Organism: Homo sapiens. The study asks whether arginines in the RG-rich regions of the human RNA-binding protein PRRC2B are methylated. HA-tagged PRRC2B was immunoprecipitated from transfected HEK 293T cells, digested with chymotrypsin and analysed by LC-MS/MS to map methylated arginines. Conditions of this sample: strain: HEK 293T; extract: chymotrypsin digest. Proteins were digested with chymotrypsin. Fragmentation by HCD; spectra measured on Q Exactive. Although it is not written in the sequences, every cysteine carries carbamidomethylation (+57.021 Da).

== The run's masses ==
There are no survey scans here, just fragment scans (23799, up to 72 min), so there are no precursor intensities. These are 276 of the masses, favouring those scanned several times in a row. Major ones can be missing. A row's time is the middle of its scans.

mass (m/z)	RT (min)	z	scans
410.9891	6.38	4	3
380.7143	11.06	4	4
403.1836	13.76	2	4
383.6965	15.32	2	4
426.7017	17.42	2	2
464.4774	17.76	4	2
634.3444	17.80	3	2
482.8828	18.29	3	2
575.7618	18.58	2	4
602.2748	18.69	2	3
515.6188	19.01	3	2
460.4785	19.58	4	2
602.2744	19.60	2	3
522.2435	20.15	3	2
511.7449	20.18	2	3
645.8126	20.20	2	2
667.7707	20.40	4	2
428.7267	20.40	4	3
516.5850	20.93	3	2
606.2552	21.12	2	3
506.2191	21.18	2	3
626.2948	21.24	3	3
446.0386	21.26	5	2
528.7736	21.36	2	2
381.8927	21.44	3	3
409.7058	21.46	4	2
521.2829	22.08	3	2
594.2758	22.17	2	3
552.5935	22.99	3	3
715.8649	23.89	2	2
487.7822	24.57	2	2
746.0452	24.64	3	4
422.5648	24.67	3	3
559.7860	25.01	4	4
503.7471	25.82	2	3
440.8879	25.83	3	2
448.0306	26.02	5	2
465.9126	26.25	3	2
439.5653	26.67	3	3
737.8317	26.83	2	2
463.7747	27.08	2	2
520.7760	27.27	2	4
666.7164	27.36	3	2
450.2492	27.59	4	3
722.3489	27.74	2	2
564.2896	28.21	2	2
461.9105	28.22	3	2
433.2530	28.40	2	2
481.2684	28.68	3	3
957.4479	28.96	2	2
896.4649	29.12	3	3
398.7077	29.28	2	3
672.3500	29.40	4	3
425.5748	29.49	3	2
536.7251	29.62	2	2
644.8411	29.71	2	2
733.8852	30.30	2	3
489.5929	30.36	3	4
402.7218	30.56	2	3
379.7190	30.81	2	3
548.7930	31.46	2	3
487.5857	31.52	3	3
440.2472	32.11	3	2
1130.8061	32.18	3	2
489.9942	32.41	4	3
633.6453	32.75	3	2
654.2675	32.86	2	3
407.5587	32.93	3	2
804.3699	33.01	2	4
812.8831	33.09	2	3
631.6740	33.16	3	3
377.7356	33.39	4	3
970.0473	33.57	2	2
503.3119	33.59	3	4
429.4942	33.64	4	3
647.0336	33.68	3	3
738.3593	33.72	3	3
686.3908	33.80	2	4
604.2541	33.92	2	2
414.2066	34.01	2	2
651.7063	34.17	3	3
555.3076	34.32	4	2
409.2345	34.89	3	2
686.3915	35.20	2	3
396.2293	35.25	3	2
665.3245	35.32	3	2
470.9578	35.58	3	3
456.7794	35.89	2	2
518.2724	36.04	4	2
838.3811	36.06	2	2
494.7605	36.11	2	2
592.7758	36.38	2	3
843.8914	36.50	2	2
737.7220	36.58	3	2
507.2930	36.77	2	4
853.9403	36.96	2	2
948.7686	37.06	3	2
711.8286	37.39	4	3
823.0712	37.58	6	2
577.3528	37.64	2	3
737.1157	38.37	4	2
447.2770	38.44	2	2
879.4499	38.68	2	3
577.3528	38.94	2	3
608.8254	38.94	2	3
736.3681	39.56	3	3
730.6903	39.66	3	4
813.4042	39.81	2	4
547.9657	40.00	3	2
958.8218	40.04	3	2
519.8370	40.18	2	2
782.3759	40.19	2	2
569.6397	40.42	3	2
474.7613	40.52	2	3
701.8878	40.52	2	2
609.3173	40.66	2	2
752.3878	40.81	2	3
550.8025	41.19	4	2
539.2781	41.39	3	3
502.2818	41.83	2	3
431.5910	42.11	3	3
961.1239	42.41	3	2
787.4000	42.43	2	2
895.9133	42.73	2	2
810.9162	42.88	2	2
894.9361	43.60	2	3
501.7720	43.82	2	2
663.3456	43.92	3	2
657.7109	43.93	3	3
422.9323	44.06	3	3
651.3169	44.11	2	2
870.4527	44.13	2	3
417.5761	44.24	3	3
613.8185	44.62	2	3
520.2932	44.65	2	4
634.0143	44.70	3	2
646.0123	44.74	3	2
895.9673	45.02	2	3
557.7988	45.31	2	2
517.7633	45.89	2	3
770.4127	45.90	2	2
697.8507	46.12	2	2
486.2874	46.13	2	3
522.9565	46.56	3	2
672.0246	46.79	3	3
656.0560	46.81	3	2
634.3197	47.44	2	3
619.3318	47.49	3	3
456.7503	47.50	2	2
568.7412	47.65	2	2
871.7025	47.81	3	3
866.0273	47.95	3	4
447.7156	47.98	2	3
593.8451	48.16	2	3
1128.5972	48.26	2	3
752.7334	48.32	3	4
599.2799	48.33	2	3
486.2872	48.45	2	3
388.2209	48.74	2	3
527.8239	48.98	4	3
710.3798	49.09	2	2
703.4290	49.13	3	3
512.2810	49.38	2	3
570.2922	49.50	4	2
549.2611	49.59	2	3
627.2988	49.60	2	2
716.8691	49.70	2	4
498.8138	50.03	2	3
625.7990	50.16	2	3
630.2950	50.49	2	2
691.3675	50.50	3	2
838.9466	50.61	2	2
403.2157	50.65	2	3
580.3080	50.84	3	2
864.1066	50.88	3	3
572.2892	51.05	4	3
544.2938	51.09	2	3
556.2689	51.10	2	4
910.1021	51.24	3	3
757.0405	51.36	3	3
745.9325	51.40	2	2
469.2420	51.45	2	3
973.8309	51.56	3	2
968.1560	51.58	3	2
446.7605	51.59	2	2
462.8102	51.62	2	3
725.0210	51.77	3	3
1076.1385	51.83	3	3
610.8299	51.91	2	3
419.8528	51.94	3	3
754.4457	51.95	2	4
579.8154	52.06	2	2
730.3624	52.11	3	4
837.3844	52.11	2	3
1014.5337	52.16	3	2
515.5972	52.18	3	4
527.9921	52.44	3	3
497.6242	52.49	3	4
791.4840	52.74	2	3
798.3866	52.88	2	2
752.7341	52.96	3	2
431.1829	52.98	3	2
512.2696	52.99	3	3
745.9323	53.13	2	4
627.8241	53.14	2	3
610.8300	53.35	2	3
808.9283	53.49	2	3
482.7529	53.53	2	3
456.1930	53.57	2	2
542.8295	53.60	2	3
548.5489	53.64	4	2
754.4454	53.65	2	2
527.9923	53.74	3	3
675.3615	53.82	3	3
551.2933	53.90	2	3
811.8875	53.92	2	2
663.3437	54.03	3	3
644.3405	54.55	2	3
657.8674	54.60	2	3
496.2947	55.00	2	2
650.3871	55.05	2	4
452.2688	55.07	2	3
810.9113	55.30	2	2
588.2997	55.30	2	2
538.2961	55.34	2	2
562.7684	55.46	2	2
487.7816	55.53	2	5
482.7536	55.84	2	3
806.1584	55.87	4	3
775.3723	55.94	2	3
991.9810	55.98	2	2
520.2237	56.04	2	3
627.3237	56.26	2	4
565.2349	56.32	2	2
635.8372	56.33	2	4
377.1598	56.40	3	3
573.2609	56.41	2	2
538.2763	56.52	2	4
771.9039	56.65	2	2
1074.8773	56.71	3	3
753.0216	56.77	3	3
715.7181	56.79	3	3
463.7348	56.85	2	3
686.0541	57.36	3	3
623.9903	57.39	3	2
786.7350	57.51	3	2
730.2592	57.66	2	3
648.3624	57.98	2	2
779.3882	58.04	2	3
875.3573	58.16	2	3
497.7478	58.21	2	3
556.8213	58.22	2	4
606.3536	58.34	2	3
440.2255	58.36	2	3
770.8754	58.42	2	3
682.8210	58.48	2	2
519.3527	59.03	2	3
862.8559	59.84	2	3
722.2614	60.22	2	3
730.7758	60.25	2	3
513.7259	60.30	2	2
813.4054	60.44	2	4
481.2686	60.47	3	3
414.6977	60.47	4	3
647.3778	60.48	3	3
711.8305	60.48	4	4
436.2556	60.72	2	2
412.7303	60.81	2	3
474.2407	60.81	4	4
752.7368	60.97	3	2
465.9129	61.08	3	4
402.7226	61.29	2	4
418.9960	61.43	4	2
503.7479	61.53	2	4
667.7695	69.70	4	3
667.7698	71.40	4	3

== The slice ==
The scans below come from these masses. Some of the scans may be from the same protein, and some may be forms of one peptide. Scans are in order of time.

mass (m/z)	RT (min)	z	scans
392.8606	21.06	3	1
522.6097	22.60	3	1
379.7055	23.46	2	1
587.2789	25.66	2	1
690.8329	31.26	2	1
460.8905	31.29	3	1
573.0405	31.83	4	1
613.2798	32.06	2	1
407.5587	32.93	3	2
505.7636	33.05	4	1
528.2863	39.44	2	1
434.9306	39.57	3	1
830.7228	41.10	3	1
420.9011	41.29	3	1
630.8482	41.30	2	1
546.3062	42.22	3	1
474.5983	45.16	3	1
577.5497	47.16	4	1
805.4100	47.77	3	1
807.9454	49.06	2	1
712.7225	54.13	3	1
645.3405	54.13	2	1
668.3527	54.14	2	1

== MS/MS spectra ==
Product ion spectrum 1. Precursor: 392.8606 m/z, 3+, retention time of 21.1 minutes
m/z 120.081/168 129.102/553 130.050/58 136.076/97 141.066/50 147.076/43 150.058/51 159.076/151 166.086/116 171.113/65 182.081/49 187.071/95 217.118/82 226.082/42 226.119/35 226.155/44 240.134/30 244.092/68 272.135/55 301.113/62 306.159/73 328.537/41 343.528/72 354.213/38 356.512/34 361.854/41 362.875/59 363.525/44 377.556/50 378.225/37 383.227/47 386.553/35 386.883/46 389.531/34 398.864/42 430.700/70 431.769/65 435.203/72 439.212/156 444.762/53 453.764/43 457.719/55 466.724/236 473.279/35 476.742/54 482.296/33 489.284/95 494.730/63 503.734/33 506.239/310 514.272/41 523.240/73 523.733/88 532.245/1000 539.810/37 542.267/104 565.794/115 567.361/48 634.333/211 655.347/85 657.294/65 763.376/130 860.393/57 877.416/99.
Fragment ions: {"150.058": "y1", "306.159": "y2", "435.203": "y3", "506.239": "y4", "634.333": "y5", "763.376": "y6", "877.416": "y7", "439.212": "y7++", "503.734": "y8++", "532.245": "y9++", "171.113": "b2", "860.393": "y7-NH3", "430.700": "y7-NH3++", "494.730": "y8-H2O++", "523.240": "y9-H2O++", "523.733": "y9-NH3++", "159.076": "int GE-CO", "187.071": "int GE", "226.082": "int EN-H2O", "244.092": "int EN", "301.113": "int GEN"}
Candidate: IGENEKAERM
P(correct): 99%
Source protein: Double-stranded RNA-specific adenosine deaminase (ADAR, P55265)

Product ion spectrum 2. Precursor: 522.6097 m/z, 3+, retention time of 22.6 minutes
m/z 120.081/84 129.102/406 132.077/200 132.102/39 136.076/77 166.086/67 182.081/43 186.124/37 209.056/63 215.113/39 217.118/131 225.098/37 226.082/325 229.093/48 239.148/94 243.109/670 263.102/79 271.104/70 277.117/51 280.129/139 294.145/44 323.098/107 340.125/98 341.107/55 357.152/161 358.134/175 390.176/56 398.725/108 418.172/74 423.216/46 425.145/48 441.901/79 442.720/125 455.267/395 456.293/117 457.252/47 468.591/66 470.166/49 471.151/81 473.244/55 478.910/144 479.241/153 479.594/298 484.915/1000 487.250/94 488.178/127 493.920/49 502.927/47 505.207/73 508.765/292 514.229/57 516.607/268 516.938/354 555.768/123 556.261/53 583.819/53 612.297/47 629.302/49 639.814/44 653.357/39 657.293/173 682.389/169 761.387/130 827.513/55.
Fragment ions: {"132.102": "y1", "456.293": "y4", "682.389": "y6", "455.267": "y8++", "583.819": "y10++", "479.594": "y12+++", "657.293": "b5", "442.720": "b7++", "555.768": "b9++", "639.814": "b11++", "653.357": "y11-NH3++", "226.082": "b2-H2O", "629.302": "a5", "516.607": "prec-H2O+++", "516.938": "prec-NH3+++"}
Candidate: ENRQEARPEPARL
P(correct): 99%
Source protein: Double-stranded RNA-specific adenosine deaminase (ADAR, P55265)

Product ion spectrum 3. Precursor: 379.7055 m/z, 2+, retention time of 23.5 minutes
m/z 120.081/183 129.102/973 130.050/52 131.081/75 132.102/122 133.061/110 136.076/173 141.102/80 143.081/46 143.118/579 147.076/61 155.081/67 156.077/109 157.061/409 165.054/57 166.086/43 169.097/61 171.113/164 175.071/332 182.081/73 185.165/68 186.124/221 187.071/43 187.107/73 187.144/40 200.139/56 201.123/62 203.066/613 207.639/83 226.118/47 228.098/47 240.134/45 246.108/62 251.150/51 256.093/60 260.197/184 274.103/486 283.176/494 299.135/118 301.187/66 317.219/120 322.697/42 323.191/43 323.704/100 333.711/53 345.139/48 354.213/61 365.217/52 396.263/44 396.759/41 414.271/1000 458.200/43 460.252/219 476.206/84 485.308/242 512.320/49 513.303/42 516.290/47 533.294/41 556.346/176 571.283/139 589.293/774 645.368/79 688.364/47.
Fragment ions: {"132.102": "y1", "260.197": "y2", "317.219": "y3", "414.271": "y4", "207.639": "y4++", "485.308": "y5", "556.346": "y6", "203.066": "b2", "274.103": "b3", "345.139": "b4", "396.263": "y4-H2O", "256.093": "b3-H2O", "175.071": "a2", "246.108": "a3", "226.118": "int APG", "240.134": "int AAP", "283.176": "int PGK", "354.213": "int APGK"}
Candidate: SDAAPGKL
P(correct): 99%
Source protein: Dimethyladenosine transferase 1, mitochondrial (TFB1M, Q8WVM0)

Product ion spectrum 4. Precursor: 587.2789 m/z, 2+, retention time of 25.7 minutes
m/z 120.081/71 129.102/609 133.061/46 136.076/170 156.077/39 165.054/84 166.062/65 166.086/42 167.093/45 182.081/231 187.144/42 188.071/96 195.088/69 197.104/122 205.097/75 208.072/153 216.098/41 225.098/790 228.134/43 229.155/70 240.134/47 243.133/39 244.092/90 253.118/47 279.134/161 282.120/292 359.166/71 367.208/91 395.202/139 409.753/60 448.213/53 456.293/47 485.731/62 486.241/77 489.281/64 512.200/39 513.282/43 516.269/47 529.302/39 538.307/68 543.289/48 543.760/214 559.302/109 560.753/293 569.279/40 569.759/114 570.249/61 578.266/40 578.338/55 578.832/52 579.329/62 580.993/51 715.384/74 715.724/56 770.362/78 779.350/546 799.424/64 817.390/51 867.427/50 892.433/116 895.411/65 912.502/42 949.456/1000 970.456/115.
Fragment ions: {"182.081": "y1", "279.134": "y2", "779.350": "y6", "892.433": "y7", "949.456": "y8", "543.760": "y9++", "225.098": "b2", "282.120": "b3", "395.202": "b4", "895.411": "b8", "448.213": "b8++", "197.104": "a2", "367.208": "a4", "867.427": "a8", "578.266": "prec-H2O++", "167.093": "int HG-CO", "195.088": "int HG", "136.076": "immonium Y"}
Candidate: SHGLPRCSPY
P(correct): 99%
Source protein: Double-stranded RNA-specific adenosine deaminase (ADAR, P55265)

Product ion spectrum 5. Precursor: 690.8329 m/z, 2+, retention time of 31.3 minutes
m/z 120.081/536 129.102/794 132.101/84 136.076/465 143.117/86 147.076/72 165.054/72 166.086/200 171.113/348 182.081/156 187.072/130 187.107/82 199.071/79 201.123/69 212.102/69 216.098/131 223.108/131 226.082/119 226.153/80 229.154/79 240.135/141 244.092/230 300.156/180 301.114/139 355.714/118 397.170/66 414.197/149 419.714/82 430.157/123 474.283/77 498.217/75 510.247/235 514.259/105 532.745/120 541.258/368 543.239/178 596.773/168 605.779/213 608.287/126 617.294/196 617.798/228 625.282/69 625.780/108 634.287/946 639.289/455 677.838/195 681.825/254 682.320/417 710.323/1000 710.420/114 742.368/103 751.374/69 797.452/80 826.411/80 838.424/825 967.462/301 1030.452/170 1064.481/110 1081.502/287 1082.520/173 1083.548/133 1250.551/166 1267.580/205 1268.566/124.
Relative to scan 1, the neutral mass is about 204.09 Da heavier. Recurring here: that scan's b2. Moved by the same mass: scan 1's y2 to 510.247 (y4 here), y3 to 639.289 (y5 here), y4 to 710.323 (y6 here), y5 to 838.424 (y7 here), y6 to 967.462 (y8 here).
Fragment ions: {"166.086": "y1", "223.108": "y2", "510.247": "y4", "639.289": "y5", "710.323": "y6", "838.424": "y7", "419.714": "y7++", "967.462": "y8", "1081.502": "y9", "541.258": "y9++", "605.779": "y10++", "1267.580": "y11", "634.287": "y11++", "171.113": "b2", "300.156": "b3", "414.197": "b4", "543.239": "b5", "742.368": "b7", "514.259": "b9++", "608.287": "b11++", "1064.481": "y9-NH3", "532.745": "y9-NH3++", "596.773": "y10-H2O++", "1250.551": "y11-NH3", "625.282": "y11-H2O++", "625.780": "y11-NH3++", "397.170": "b4-NH3", "143.117": "a2", "681.825": "prec-H2O++", "682.320": "prec-NH3++", "187.072": "int GE", "216.098": "int EN-CO", "226.082": "int EN-H2O", "244.092": "int EN", "301.114": "int GEN", "430.157": "int GENE", "120.081": "immonium F"}
Candidate: IGENEKAERMGF
P(correct): 99%
Source protein: Double-stranded RNA-specific adenosine deaminase (ADAR, P55265)

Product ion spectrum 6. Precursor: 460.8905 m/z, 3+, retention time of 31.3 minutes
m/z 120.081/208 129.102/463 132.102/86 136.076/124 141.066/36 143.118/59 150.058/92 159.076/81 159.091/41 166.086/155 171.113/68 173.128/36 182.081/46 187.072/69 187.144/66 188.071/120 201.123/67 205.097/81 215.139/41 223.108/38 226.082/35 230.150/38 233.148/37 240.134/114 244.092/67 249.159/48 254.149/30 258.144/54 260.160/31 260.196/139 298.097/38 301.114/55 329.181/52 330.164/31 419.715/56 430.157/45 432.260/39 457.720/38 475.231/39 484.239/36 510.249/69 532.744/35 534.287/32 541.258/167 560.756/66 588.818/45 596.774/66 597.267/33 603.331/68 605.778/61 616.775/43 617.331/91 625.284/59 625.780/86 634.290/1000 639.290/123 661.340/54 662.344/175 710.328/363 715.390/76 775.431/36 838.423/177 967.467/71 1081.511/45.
The same neutral mass as scan 5, in a different charge state and at about the same time. Recurring here: scan 5's y6, y7, y7++, y8, y9, y9++, y10++ and y11++.
Fragment ions: {"166.086": "y1", "223.108": "y2", "510.249": "y4", "639.290": "y5", "710.328": "y6", "838.423": "y7", "419.715": "y7++", "967.467": "y8", "484.239": "y8++", "1081.511": "y9", "541.258": "y9++", "605.778": "y10++", "634.290": "y11++", "171.113": "b2", "205.097": "y2-H2O", "475.231": "y8-H2O++", "532.744": "y9-NH3++", "596.774": "y10-H2O++", "597.267": "y10-NH3++", "625.284": "y11-H2O++", "625.780": "y11-NH3++", "143.118": "a2", "159.076": "int GE-CO", "187.072": "int GE", "226.082": "int EN-H2O", "230.150": "int EK-CO", "240.134": "int EK-H2O", "244.092": "int EN", "258.144": "int EK", "301.114": "int GEN", "329.181": "int EKA", "430.157": "int GENE", "120.081": "immonium F"}
Candidate: IGENEKAERMGF
P(correct): 99%
Source protein: Double-stranded RNA-specific adenosine deaminase (ADAR, P55265)

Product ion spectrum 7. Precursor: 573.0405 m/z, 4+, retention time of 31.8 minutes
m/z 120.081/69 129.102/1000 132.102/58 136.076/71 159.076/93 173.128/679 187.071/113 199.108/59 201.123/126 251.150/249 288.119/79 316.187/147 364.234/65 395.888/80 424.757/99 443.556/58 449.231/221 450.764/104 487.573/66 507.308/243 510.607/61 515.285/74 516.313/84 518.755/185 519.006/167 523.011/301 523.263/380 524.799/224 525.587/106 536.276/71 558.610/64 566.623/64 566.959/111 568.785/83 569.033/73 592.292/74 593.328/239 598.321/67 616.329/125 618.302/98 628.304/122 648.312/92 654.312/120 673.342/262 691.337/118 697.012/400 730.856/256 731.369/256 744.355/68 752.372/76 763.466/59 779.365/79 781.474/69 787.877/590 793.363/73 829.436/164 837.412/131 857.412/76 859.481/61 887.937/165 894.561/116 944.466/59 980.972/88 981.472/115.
Fragment ions: {"424.757": "y7++", "524.799": "y9++", "593.328": "y10++", "395.888": "y10+++", "673.342": "y11++", "449.231": "y11+++", "730.856": "y12++", "487.573": "y12+++", "787.877": "y13++", "525.587": "y13+++", "837.412": "y14++", "558.610": "y14+++", "887.937": "y15++", "592.292": "y15+++", "980.972": "y17++", "654.312": "y17+++", "697.012": "y18+++", "523.011": "y18++++", "201.123": "b2", "515.285": "b5", "616.329": "b6", "829.436": "b8", "944.466": "b9", "779.365": "y13-NH3++", "598.321": "b6-H2O", "173.128": "a2", "568.785": "prec-NH3++++", "159.076": "int GE-CO", "187.071": "int GE", "288.119": "int GET", "120.081": "immonium F", "523.263": "y18++++ 13C", "569.033": "prec-NH3++++ 13C", "981.472": "y17++ 13C"}
Candidate: SLKGETVNDCHAEIISRRGF
P(correct): 99%
Source protein: Double-stranded RNA-specific adenosine deaminase (ADAR, P55265)

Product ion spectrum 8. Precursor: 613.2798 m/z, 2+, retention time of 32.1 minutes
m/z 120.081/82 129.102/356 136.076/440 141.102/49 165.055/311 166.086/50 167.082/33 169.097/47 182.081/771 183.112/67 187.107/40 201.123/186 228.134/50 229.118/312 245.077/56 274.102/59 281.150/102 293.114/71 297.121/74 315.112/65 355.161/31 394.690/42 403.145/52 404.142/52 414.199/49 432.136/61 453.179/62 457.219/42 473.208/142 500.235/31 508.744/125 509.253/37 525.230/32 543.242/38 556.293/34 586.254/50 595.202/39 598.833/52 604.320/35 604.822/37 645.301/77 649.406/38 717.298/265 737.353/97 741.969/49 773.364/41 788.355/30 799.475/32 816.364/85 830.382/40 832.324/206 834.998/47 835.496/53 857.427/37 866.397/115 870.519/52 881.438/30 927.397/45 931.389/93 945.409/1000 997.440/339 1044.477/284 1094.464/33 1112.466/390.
Fragment ions: {"182.081": "y1", "281.150": "y2", "737.353": "y6", "866.397": "y7", "997.440": "y8", "1112.466": "y9", "229.118": "b2", "645.301": "b5", "773.364": "b6", "830.382": "b7", "945.409": "b8", "473.208": "b8++", "1044.477": "b9", "1094.464": "y9-H2O", "927.397": "b8-H2O", "201.123": "a2", "457.219": "int RQGD", "136.076": "immonium Y"}
Candidate: IDMERQGDVY
P(correct): 99%
Source protein: Double-stranded RNA-specific adenosine deaminase (ADAR, P55265)

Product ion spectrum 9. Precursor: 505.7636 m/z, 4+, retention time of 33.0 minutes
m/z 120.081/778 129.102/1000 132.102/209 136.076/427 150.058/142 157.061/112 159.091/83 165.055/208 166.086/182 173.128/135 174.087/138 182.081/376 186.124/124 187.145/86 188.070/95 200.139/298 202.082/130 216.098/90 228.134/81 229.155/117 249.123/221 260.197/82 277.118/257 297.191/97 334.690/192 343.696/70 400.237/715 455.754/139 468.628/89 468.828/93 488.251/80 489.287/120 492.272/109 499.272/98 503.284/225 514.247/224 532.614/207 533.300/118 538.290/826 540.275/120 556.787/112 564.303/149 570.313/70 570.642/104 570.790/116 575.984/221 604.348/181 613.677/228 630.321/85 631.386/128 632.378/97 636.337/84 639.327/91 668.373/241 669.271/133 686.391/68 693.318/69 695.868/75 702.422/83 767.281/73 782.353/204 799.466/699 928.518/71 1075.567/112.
Fragment ions: {"132.102": "y1", "260.197": "y2", "503.284": "y5", "631.386": "y6", "702.422": "y7", "799.466": "y8", "400.237": "y8++", "928.518": "y9", "1075.567": "y10", "538.290": "y10++", "695.868": "y13++", "564.303": "y16+++", "202.082": "b2", "630.321": "b6", "455.754": "y9-H2O++", "174.087": "a2", "297.191": "int PAK", "540.275": "int PAKGGE", "120.081": "immonium F"}
Candidate: NSQTAKDSIFEPAKGGEKL
P(correct): 99%
Source protein: Double-stranded RNA-specific adenosine deaminase (ADAR, P55265)

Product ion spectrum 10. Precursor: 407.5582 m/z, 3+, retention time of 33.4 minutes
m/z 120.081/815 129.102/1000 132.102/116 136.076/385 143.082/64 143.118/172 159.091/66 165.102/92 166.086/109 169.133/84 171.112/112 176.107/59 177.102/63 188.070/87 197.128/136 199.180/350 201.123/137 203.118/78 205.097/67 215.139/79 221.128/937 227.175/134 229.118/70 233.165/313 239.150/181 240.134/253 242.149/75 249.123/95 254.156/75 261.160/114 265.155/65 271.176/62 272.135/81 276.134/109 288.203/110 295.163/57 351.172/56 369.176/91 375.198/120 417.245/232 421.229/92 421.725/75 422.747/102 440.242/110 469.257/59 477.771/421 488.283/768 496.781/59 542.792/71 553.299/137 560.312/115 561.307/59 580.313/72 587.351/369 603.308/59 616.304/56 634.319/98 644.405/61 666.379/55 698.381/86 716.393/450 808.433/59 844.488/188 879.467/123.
Fragment ions: {"132.102": "y1", "288.203": "y2", "417.245": "y3", "488.283": "y4", "587.351": "y5", "716.393": "y6", "844.488": "y7", "422.747": "y7++", "560.312": "y9++", "249.123": "b2", "634.319": "b5", "271.176": "y2-NH3", "698.381": "y6-H2O", "477.771": "y8-H2O++", "616.304": "b5-H2O", "221.128": "a2", "143.118": "int VA-CO", "171.112": "int VA", "201.123": "int EV-CO", "229.118": "int EV", "276.134": "int FQ", "120.081": "immonium F"}
Candidate: TFQKEVAERL
P(correct): 99%
Source protein: Dimethyladenosine transferase 1, mitochondrial (TFB1M, Q8WVM0)

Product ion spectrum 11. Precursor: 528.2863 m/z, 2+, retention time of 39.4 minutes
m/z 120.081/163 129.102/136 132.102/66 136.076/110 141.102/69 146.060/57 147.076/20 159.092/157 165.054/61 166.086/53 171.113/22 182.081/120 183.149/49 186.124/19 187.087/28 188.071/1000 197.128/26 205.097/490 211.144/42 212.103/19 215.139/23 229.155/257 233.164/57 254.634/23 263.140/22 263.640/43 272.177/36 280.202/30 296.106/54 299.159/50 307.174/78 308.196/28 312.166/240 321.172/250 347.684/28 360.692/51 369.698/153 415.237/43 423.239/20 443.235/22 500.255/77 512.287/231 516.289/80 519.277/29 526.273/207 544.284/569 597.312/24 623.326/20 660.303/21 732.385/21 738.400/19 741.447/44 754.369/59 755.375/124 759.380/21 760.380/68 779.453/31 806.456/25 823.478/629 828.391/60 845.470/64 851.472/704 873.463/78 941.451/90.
Fragment ions: {"205.097": "y1", "415.237": "y3", "512.287": "y4", "443.235": "b4", "544.284": "b5", "321.172": "b6++", "369.698": "b7++", "851.472": "b8", "187.087": "y1-H2O", "526.273": "b5-H2O", "263.640": "b5-H2O++", "623.326": "b6-H2O", "312.166": "b6-H2O++", "360.692": "b7-H2O++", "516.289": "a5", "823.478": "a8", "519.277": "prec-H2O++", "183.149": "int PI-CO", "211.144": "int PI", "308.196": "int PPI", "159.092": "immonium W"}
Candidate: RQGTTPPIW
P(correct): 99%
Source protein: Double-stranded RNA-specific adenosine deaminase (ADAR, P55265)

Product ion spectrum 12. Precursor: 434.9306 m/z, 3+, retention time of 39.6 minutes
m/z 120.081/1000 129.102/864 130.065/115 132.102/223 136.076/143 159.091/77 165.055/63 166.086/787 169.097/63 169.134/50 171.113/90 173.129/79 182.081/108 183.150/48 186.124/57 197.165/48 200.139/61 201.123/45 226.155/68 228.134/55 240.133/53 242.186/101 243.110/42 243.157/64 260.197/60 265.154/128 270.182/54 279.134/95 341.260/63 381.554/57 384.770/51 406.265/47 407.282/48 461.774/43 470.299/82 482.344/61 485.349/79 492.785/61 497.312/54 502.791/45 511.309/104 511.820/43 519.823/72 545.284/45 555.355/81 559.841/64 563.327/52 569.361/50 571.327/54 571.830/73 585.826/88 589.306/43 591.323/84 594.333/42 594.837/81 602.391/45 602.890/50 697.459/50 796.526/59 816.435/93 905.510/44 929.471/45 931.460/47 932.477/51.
Fragment ions: {"166.086": "y1", "265.154": "y2", "242.186": "b2", "341.260": "b3", "470.299": "b4", "697.459": "b6", "796.526": "b7", "519.823": "b9++", "569.361": "b10++", "589.306": "y5-NH3", "511.309": "b9-NH3++", "120.081": "immonium F"}
Candidate: KLVEKVVQNVF
P(correct): 99%
Source protein: Dimethyladenosine transferase 1, mitochondrial (TFB1M, Q8WVM0)

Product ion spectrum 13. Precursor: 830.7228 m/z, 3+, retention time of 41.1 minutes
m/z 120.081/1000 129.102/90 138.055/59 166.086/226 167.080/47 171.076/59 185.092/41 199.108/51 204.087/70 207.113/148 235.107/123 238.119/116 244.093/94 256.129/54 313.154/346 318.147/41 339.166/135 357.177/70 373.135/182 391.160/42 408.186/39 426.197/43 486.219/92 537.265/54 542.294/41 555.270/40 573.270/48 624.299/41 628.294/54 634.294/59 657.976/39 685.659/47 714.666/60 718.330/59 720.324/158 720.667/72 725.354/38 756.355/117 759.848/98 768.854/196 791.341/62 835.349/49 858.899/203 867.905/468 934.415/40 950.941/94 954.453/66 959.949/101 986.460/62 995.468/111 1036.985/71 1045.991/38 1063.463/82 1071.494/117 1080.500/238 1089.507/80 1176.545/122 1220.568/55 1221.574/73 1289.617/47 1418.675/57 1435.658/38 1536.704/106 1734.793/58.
Fragment ions: {"166.086": "y1", "313.154": "y2", "756.355": "y7", "954.453": "y9", "791.341": "b7", "1220.568": "b11", "1435.658": "b13", "718.330": "b13++", "1536.704": "b14", "768.854": "b14++", "1734.793": "b16", "867.905": "b16++", "959.949": "b18++", "995.468": "b19++", "1045.991": "b20++", "1089.507": "b21++", "171.076": "b2-H2O", "537.265": "b10-H2O++", "759.848": "b14-H2O++", "858.899": "b16-H2O++", "950.941": "b18-H2O++", "986.460": "b19-H2O++", "1036.985": "b20-H2O++", "1080.500": "b21-H2O++", "167.080": "int PS-H2O", "185.092": "int PS", "199.108": "int TP", "207.113": "int SF-CO", "235.107": "int SF", "238.119": "int PSA-H2O", "256.129": "int PSA", "357.177": "int TPSA", "120.081": "immonium F", "1221.574": "b11 13C"}
Candidate: STEKESEKTAESQTPTPSATSFF
P(correct): 90%
Source protein: Double-stranded RNA-specific adenosine deaminase (ADAR, P55265)

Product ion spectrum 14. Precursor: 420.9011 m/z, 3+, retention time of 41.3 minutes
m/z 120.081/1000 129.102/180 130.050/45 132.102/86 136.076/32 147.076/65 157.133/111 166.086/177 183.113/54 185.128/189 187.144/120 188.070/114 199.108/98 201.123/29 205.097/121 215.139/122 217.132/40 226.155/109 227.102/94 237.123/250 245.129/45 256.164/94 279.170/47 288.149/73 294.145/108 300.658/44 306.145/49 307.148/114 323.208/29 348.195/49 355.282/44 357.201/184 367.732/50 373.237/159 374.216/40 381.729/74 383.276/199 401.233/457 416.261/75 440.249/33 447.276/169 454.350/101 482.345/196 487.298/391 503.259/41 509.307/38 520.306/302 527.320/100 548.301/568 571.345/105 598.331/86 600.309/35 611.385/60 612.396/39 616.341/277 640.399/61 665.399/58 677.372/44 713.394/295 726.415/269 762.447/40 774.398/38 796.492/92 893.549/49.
Fragment ions: {"132.102": "y1", "416.261": "y3", "487.298": "y4", "616.341": "y5", "713.394": "y6", "357.201": "y6++", "288.149": "b2", "401.233": "b3", "548.301": "b4", "774.398": "b6", "598.331": "y5-H2O", "348.195": "y6-H2O++", "373.237": "a3", "520.306": "a4", "199.108": "int PE-CO", "217.132": "int FP-CO", "227.102": "int PE", "245.129": "int FP", "120.081": "immonium F"}
Candidate: RMLFPEAQRL
P(correct): 99%
Source protein: Dimethyladenosine transferase 1, mitochondrial (TFB1M, Q8WVM0)

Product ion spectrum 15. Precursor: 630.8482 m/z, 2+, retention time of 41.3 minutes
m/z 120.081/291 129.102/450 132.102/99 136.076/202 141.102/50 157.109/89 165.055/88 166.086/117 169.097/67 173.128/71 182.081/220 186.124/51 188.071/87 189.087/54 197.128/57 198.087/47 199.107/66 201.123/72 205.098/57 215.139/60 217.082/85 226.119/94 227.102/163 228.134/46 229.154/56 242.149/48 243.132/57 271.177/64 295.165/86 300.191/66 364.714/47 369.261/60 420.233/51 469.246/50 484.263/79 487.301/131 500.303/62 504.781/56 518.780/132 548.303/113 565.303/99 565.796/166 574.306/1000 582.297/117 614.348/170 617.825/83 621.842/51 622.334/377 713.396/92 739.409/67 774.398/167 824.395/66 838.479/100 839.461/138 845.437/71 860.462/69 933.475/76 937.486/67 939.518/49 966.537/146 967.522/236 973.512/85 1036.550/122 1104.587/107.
The same neutral mass as scan 14, in a different charge state and at about the same time. Recurring here: scan 14's b4, b6, y1, y4 and y6.
Fragment ions: {"132.102": "y1", "487.301": "y4", "713.396": "y6", "860.462": "y7", "1104.587": "y9", "548.303": "b4", "774.398": "b6", "845.437": "b7", "565.303": "b9++", "271.177": "y2-NH3", "621.842": "prec-H2O++", "622.334": "prec-NH3++", "582.297": "int PEAQR", "120.081": "immonium F"}
Candidate: RMLFPEAQRL
P(correct): 99%
Source protein: Dimethyladenosine transferase 1, mitochondrial (TFB1M, Q8WVM0)

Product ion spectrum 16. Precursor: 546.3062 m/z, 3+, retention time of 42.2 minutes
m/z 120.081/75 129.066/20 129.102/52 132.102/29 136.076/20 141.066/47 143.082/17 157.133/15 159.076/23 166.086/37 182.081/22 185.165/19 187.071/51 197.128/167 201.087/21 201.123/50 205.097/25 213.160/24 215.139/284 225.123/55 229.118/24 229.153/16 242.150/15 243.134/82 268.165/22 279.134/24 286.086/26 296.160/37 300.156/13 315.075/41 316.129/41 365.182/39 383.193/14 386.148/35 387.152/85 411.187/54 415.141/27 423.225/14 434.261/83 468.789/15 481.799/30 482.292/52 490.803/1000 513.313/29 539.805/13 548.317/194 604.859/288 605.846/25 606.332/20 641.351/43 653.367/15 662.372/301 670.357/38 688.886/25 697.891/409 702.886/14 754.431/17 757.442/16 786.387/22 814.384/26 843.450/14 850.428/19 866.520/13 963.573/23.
Fragment ions: {"132.102": "y1", "513.313": "y4", "490.803": "y8++", "548.317": "y9++", "604.859": "y10++", "662.372": "y11++", "697.891": "y12++", "754.431": "y13++", "243.134": "b2", "242.150": "y2-H2O", "866.520": "y7-NH3", "963.573": "y8-NH3", "481.799": "y8-H2O++", "482.292": "y8-NH3++", "539.805": "y9-NH3++", "653.367": "y11-H2O++", "688.886": "y12-H2O++", "225.123": "b2-H2O", "296.160": "b3-H2O", "411.187": "b4-H2O", "215.139": "a2", "159.076": "int AD-CO", "187.071": "int AD", "201.123": "int DI-CO", "229.118": "int DI", "300.156": "int LAD"}
Candidate: ELADIDPTLRPRQL
P(correct): 99%
Source protein: Dimethyladenosine transferase 1, mitochondrial (TFB1M, Q8WVM0)

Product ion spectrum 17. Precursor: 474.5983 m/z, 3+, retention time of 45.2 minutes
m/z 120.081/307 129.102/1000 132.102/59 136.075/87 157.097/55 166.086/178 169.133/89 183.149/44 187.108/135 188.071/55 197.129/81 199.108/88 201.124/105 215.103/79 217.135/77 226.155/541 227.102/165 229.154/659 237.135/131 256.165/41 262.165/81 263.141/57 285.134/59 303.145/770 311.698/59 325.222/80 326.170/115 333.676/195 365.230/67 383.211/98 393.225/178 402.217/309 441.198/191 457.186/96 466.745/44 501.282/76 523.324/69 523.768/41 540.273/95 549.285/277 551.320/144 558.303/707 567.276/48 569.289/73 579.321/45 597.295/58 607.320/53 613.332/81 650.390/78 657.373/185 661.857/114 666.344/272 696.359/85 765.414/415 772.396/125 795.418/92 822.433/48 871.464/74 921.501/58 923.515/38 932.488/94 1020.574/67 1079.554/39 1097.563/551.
Fragment ions: {"166.086": "y1", "303.145": "y2", "402.217": "y3", "501.282": "y4", "558.303": "y5", "657.373": "y6", "772.396": "y7", "871.464": "y8", "1097.563": "y10", "549.285": "y10++", "613.332": "y11++", "661.857": "y12++", "197.129": "b2", "325.222": "b3", "551.320": "b5", "650.390": "b6", "765.414": "b7", "383.211": "b7++", "921.501": "b9", "1020.574": "b10", "285.134": "y2-H2O", "1079.554": "y10-H2O", "169.133": "a2", "523.324": "a5", "129.102": "int VG-CO", "157.097": "int VG", "187.108": "int VD-CO", "199.108": "int PE-CO", "215.103": "int VD", "226.155": "int PK", "227.102": "int PE", "237.135": "int VH", "256.165": "int VGV", "326.170": "int PEV", "393.225": "int GVVH", "441.198": "int PEVD", "666.344": "int PKPEVD", "120.081": "immonium F"}
Candidate: VPKPEVDVGVVHF
P(correct): 99%
Source protein: Dimethyladenosine transferase 1, mitochondrial (TFB1M, Q8WVM0)

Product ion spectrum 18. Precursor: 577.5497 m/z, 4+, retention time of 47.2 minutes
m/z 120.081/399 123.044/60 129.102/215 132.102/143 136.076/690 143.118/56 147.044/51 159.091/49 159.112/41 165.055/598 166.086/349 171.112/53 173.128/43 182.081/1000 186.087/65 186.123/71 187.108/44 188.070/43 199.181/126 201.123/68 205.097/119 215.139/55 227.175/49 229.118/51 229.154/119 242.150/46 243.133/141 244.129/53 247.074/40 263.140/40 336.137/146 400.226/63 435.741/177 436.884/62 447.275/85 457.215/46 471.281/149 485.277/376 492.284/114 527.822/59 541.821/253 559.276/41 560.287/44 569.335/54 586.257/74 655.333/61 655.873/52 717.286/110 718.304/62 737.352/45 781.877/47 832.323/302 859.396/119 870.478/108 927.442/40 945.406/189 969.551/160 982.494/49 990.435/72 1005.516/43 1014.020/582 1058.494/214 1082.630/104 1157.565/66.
Against scan 8, this peptide measures about 1081.62 Da heavier. Shared peaks include that scan's y1 and y6. Shifted by that mass, divided by the ion's charge: that scan's b8++ to 1014.020 (b18++ here).
Fragment ions: {"182.081": "y1", "737.352": "y6", "400.226": "b7++", "870.478": "b8", "435.741": "b8++", "969.551": "b9", "485.277": "b9++", "1082.630": "b10", "541.821": "b10++", "655.873": "b12++", "1014.020": "b18++", "263.140": "y2-H2O", "1005.516": "b18-NH3++", "143.118": "int AV-CO", "171.112": "int AV", "186.087": "int NA", "199.181": "int LI-CO", "201.123": "int DI-CO", "227.175": "int LI", "229.118": "int DI", "247.074": "int DM", "457.215": "int RQGD", "136.076": "immonium Y"}
Candidate: TKARDINAVLIDMERQGDVY
P(correct): 90%
Source protein: Double-stranded RNA-specific adenosine deaminase (ADAR, P55265)

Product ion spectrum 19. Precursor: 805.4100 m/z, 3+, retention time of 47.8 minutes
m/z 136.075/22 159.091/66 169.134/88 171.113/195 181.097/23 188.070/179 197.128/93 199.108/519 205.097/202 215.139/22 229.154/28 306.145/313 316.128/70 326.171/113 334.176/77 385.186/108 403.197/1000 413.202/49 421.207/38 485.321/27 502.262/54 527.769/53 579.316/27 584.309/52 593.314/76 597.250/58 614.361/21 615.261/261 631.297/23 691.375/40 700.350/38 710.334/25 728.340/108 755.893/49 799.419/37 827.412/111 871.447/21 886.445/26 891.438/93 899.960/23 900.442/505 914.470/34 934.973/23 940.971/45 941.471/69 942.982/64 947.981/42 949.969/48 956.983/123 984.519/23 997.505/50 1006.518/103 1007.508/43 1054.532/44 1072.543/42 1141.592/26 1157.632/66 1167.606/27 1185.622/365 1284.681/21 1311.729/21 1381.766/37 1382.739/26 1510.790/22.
Fragment ions: {"205.097": "y1", "306.145": "y2", "403.197": "y3", "502.262": "y4", "485.321": "b4", "614.361": "b5", "914.470": "b8", "1072.543": "b10", "1185.622": "b11", "593.314": "b11++", "691.375": "b13++", "1510.790": "b14", "755.893": "b14++", "799.419": "b15++", "900.442": "b17++", "956.983": "b18++", "1006.518": "b19++", "385.186": "y3-H2O", "1054.532": "b10-H2O", "527.769": "b10-H2O++", "1167.606": "b11-H2O", "584.309": "b11-H2O++", "891.438": "b17-H2O++", "947.981": "b18-H2O++", "997.505": "b19-H2O++", "1157.632": "a11", "169.134": "int PV-CO", "171.113": "int PT-CO", "181.097": "int PT-H2O", "197.128": "int PV", "199.108": "int PT", "215.139": "int TI", "326.171": "int PVE", "413.202": "int PVES", "615.261": "int PVESSD", "159.091": "immonium W"}
Candidate: RTKVENGEGTIPVESSDIVPTW
P(correct): 99%
Source protein: Double-stranded RNA-specific adenosine deaminase (ADAR, P55265)

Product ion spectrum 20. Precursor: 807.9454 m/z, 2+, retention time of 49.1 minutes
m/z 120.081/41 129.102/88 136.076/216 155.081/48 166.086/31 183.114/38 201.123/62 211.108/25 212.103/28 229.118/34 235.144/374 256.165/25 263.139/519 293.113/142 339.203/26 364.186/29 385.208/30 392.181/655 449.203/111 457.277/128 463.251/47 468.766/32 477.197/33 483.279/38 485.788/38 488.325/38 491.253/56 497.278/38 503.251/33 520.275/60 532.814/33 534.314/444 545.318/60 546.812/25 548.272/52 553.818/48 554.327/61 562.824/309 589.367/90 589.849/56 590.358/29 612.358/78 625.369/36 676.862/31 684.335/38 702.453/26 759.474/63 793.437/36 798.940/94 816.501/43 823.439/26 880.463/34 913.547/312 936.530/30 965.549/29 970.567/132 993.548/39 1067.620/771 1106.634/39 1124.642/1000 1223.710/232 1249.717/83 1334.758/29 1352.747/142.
Fragment ions: {"589.367": "y5", "702.453": "y6", "759.474": "y7", "816.501": "y8", "913.547": "y9", "457.277": "y9++", "970.567": "y10", "485.788": "y10++", "1067.620": "y11", "534.314": "y11++", "1124.642": "y12", "562.824": "y12++", "1223.710": "y13", "612.358": "y13++", "1352.747": "y14", "263.139": "b2", "392.181": "b3", "491.253": "b4", "548.272": "b5", "1106.634": "y12-H2O", "553.818": "y12-H2O++", "684.335": "b7-H2O", "235.144": "a2", "364.186": "a3", "463.251": "a4", "520.275": "a5", "798.940": "prec-H2O++", "155.081": "int GP", "183.114": "int SI-H2O", "201.123": "int SI", "211.108": "int EV-H2O", "212.103": "int GPG", "229.118": "int EV", "293.113": "int YE", "449.203": "int YEVG", "136.076": "immonium Y"}
Candidate: VYEVGPGPGGITRSIL
P(correct): 99%
Source protein: Dimethyladenosine transferase 1, mitochondrial (TFB1M, Q8WVM0)

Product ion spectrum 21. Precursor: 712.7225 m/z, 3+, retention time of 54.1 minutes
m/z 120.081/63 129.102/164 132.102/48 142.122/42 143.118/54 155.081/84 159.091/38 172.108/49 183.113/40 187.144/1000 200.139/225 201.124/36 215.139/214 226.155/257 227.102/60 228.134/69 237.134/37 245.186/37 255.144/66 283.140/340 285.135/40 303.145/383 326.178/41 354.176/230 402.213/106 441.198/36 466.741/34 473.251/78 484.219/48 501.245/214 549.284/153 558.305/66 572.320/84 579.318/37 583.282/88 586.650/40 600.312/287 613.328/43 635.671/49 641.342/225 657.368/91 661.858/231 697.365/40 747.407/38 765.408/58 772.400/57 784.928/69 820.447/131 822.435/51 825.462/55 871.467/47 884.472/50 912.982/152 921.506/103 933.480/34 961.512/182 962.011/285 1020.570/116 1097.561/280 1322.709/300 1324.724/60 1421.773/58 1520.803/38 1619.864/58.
Relative to scan 17, this peptide measures about 714.37 Da heavier. Shared peaks include scan 17's y5, y6, y7, y8, y10, y10++, y11++ and y12++.
Fragment ions: {"303.145": "y2", "402.213": "y3", "558.305": "y5", "657.368": "y6", "772.400": "y7", "871.467": "y8", "1097.561": "y10", "549.284": "y10++", "613.328": "y11++", "1322.709": "y12", "661.858": "y12++", "1421.773": "y13", "784.928": "y14++", "820.447": "y15++", "884.472": "y16++", "912.982": "y17++", "961.512": "y18++", "641.342": "y18+++", "215.139": "b2", "285.135": "y2-H2O", "697.365": "b7-H2O", "187.144": "a2", "155.081": "int PG", "226.155": "int PK", "227.102": "int PE", "237.134": "int VH", "283.140": "int PGQ", "354.176": "int PGQA", "441.198": "int PEVD", "501.245": "int PGQAF", "600.312": "int PGQAFV", "120.081": "immonium F", "962.011": "y18++ 13C"}
Candidate: TIPGQAFVPKPEVDVGVVHF
P(correct): 99%
Source protein: Dimethyladenosine transferase 1, mitochondrial (TFB1M, Q8WVM0)

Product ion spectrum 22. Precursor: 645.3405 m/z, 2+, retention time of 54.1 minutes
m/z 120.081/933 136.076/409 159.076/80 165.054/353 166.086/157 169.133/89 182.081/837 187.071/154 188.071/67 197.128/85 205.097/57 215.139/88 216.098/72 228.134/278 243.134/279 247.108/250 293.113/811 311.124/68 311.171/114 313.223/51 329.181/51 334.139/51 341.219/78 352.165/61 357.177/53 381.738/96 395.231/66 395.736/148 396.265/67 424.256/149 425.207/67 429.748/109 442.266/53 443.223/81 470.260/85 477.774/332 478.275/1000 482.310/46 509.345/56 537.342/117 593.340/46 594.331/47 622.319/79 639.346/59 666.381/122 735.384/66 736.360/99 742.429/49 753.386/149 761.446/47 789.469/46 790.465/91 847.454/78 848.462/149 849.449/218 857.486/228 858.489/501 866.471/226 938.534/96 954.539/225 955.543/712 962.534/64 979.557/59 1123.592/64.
Fragment ions: {"182.081": "y1", "311.124": "y2", "847.454": "y8", "228.134": "b2", "329.181": "b3", "443.223": "b4", "639.346": "b6", "753.386": "b8", "866.471": "b9", "979.557": "b10", "293.113": "y2-H2O", "311.171": "b3-H2O", "622.319": "b6-NH3", "735.384": "b8-H2O", "736.360": "b8-NH3", "848.462": "b9-H2O", "849.449": "b9-NH3", "962.534": "b10-NH3", "341.219": "int GGLL", "424.256": "int PVGGL", "537.342": "int PVGGLL", "136.076": "immonium Y"}
Candidate: LNTNPVGGLLEY
P(correct): 99%
Source protein: Double-stranded RNA-specific adenosine deaminase (ADAR, P55265)

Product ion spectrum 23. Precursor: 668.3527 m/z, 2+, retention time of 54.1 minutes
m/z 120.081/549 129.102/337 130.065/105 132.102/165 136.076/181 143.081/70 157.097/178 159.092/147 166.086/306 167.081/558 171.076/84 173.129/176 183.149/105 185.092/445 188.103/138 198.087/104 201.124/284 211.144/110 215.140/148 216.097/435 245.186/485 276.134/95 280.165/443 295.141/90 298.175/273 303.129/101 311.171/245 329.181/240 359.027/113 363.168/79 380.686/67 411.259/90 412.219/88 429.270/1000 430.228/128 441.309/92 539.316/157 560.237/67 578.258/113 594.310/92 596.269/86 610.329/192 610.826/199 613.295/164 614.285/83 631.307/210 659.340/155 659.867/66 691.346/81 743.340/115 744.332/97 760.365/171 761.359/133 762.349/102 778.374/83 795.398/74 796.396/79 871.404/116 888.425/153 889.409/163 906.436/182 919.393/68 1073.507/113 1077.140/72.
Fragment ions: {"132.102": "y1", "245.186": "y2", "429.270": "y4", "216.097": "b2", "329.181": "b3", "430.228": "b4", "631.307": "b6", "778.374": "b7", "906.436": "b8", "411.259": "y4-H2O", "539.316": "y5-H2O", "198.087": "b2-H2O", "311.171": "b3-H2O", "412.219": "b4-H2O", "613.295": "b6-H2O", "614.285": "b6-NH3", "760.365": "b7-H2O", "761.359": "b7-NH3", "888.425": "b8-H2O", "889.409": "b8-NH3", "1073.507": "b10-NH3", "188.103": "a2", "659.340": "prec-NH3++", "157.097": "int PS-CO", "167.081": "int PS-H2O", "173.129": "int SL-CO", "185.092": "int PS", "201.124": "int SL", "215.140": "int TL", "276.134": "int FQ", "280.165": "int PSL-H2O", "298.175": "int PSL", "303.129": "int TNS", "363.168": "int SFQ", "120.081": "immonium F"}
Candidate: NTLTNSFQPSLL isolated at M+1
P(correct): 99%
Source protein: Double-stranded RNA-specific adenosine deaminase (ADAR, P55265)

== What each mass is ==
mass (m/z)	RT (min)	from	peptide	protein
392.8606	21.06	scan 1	IGENEKAERM	ADAR
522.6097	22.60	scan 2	ENRQEARPEPARL	ADAR
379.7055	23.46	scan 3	SDAAPGKL	TFB1M
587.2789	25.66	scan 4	SHGLPRCSPY	ADAR
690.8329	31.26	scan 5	IGENEKAERMGF	ADAR
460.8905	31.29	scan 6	IGENEKAERMGF	ADAR
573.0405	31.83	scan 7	SLKGETVNDCHAEIISRRGF	ADAR
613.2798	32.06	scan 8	IDMERQGDVY	ADAR
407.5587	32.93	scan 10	TFQKEVAERL	TFB1M
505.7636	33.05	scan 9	NSQTAKDSIFEPAKGGEKL	ADAR
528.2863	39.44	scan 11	RQGTTPPIW	ADAR
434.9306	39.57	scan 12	KLVEKVVQNVF	TFB1M
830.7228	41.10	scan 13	STEKESEKTAESQTPTPSATSFF	ADAR
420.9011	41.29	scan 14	RMLFPEAQRL	TFB1M
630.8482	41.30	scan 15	RMLFPEAQRL	TFB1M
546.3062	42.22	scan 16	ELADIDPTLRPRQL	TFB1M
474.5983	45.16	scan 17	VPKPEVDVGVVHF	TFB1M
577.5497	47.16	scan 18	TKARDINAVLIDMERQGDVY	ADAR
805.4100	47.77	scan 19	RTKVENGEGTIPVESSDIVPTW	ADAR
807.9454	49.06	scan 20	VYEVGPGPGGITRSIL	TFB1M
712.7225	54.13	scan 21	TIPGQAFVPKPEVDVGVVHF	TFB1M
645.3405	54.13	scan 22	LNTNPVGGLLEY	ADAR
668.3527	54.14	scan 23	NTLTNSFQPSLL isolated at M+1	ADAR

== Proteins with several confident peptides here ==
- Scans 1, 2, 4, 5, 6, 7, 8, 9, 11, 13, 18, 19, 22 and 23: 13 peptides of Double-stranded RNA-specific adenosine deaminase (ADAR, P55265). These scans cover residues 325-353, 420-432, 484-493, 588-610, 723-734, 793-804, 853-864, 900-919, 931-949 and 1001-1022 of its 1226 residues.
- Scans 3, 10, 12, 14, 15, 16, 17, 20 and 21: 8 peptides of Dimethyladenosine transferase 1, mitochondrial (TFB1M, Q8WVM0). These scans cover residues 59-74, 98-105, 175-184, 211-230, 243-253, 265-274 and 282-295 of its 346 residues.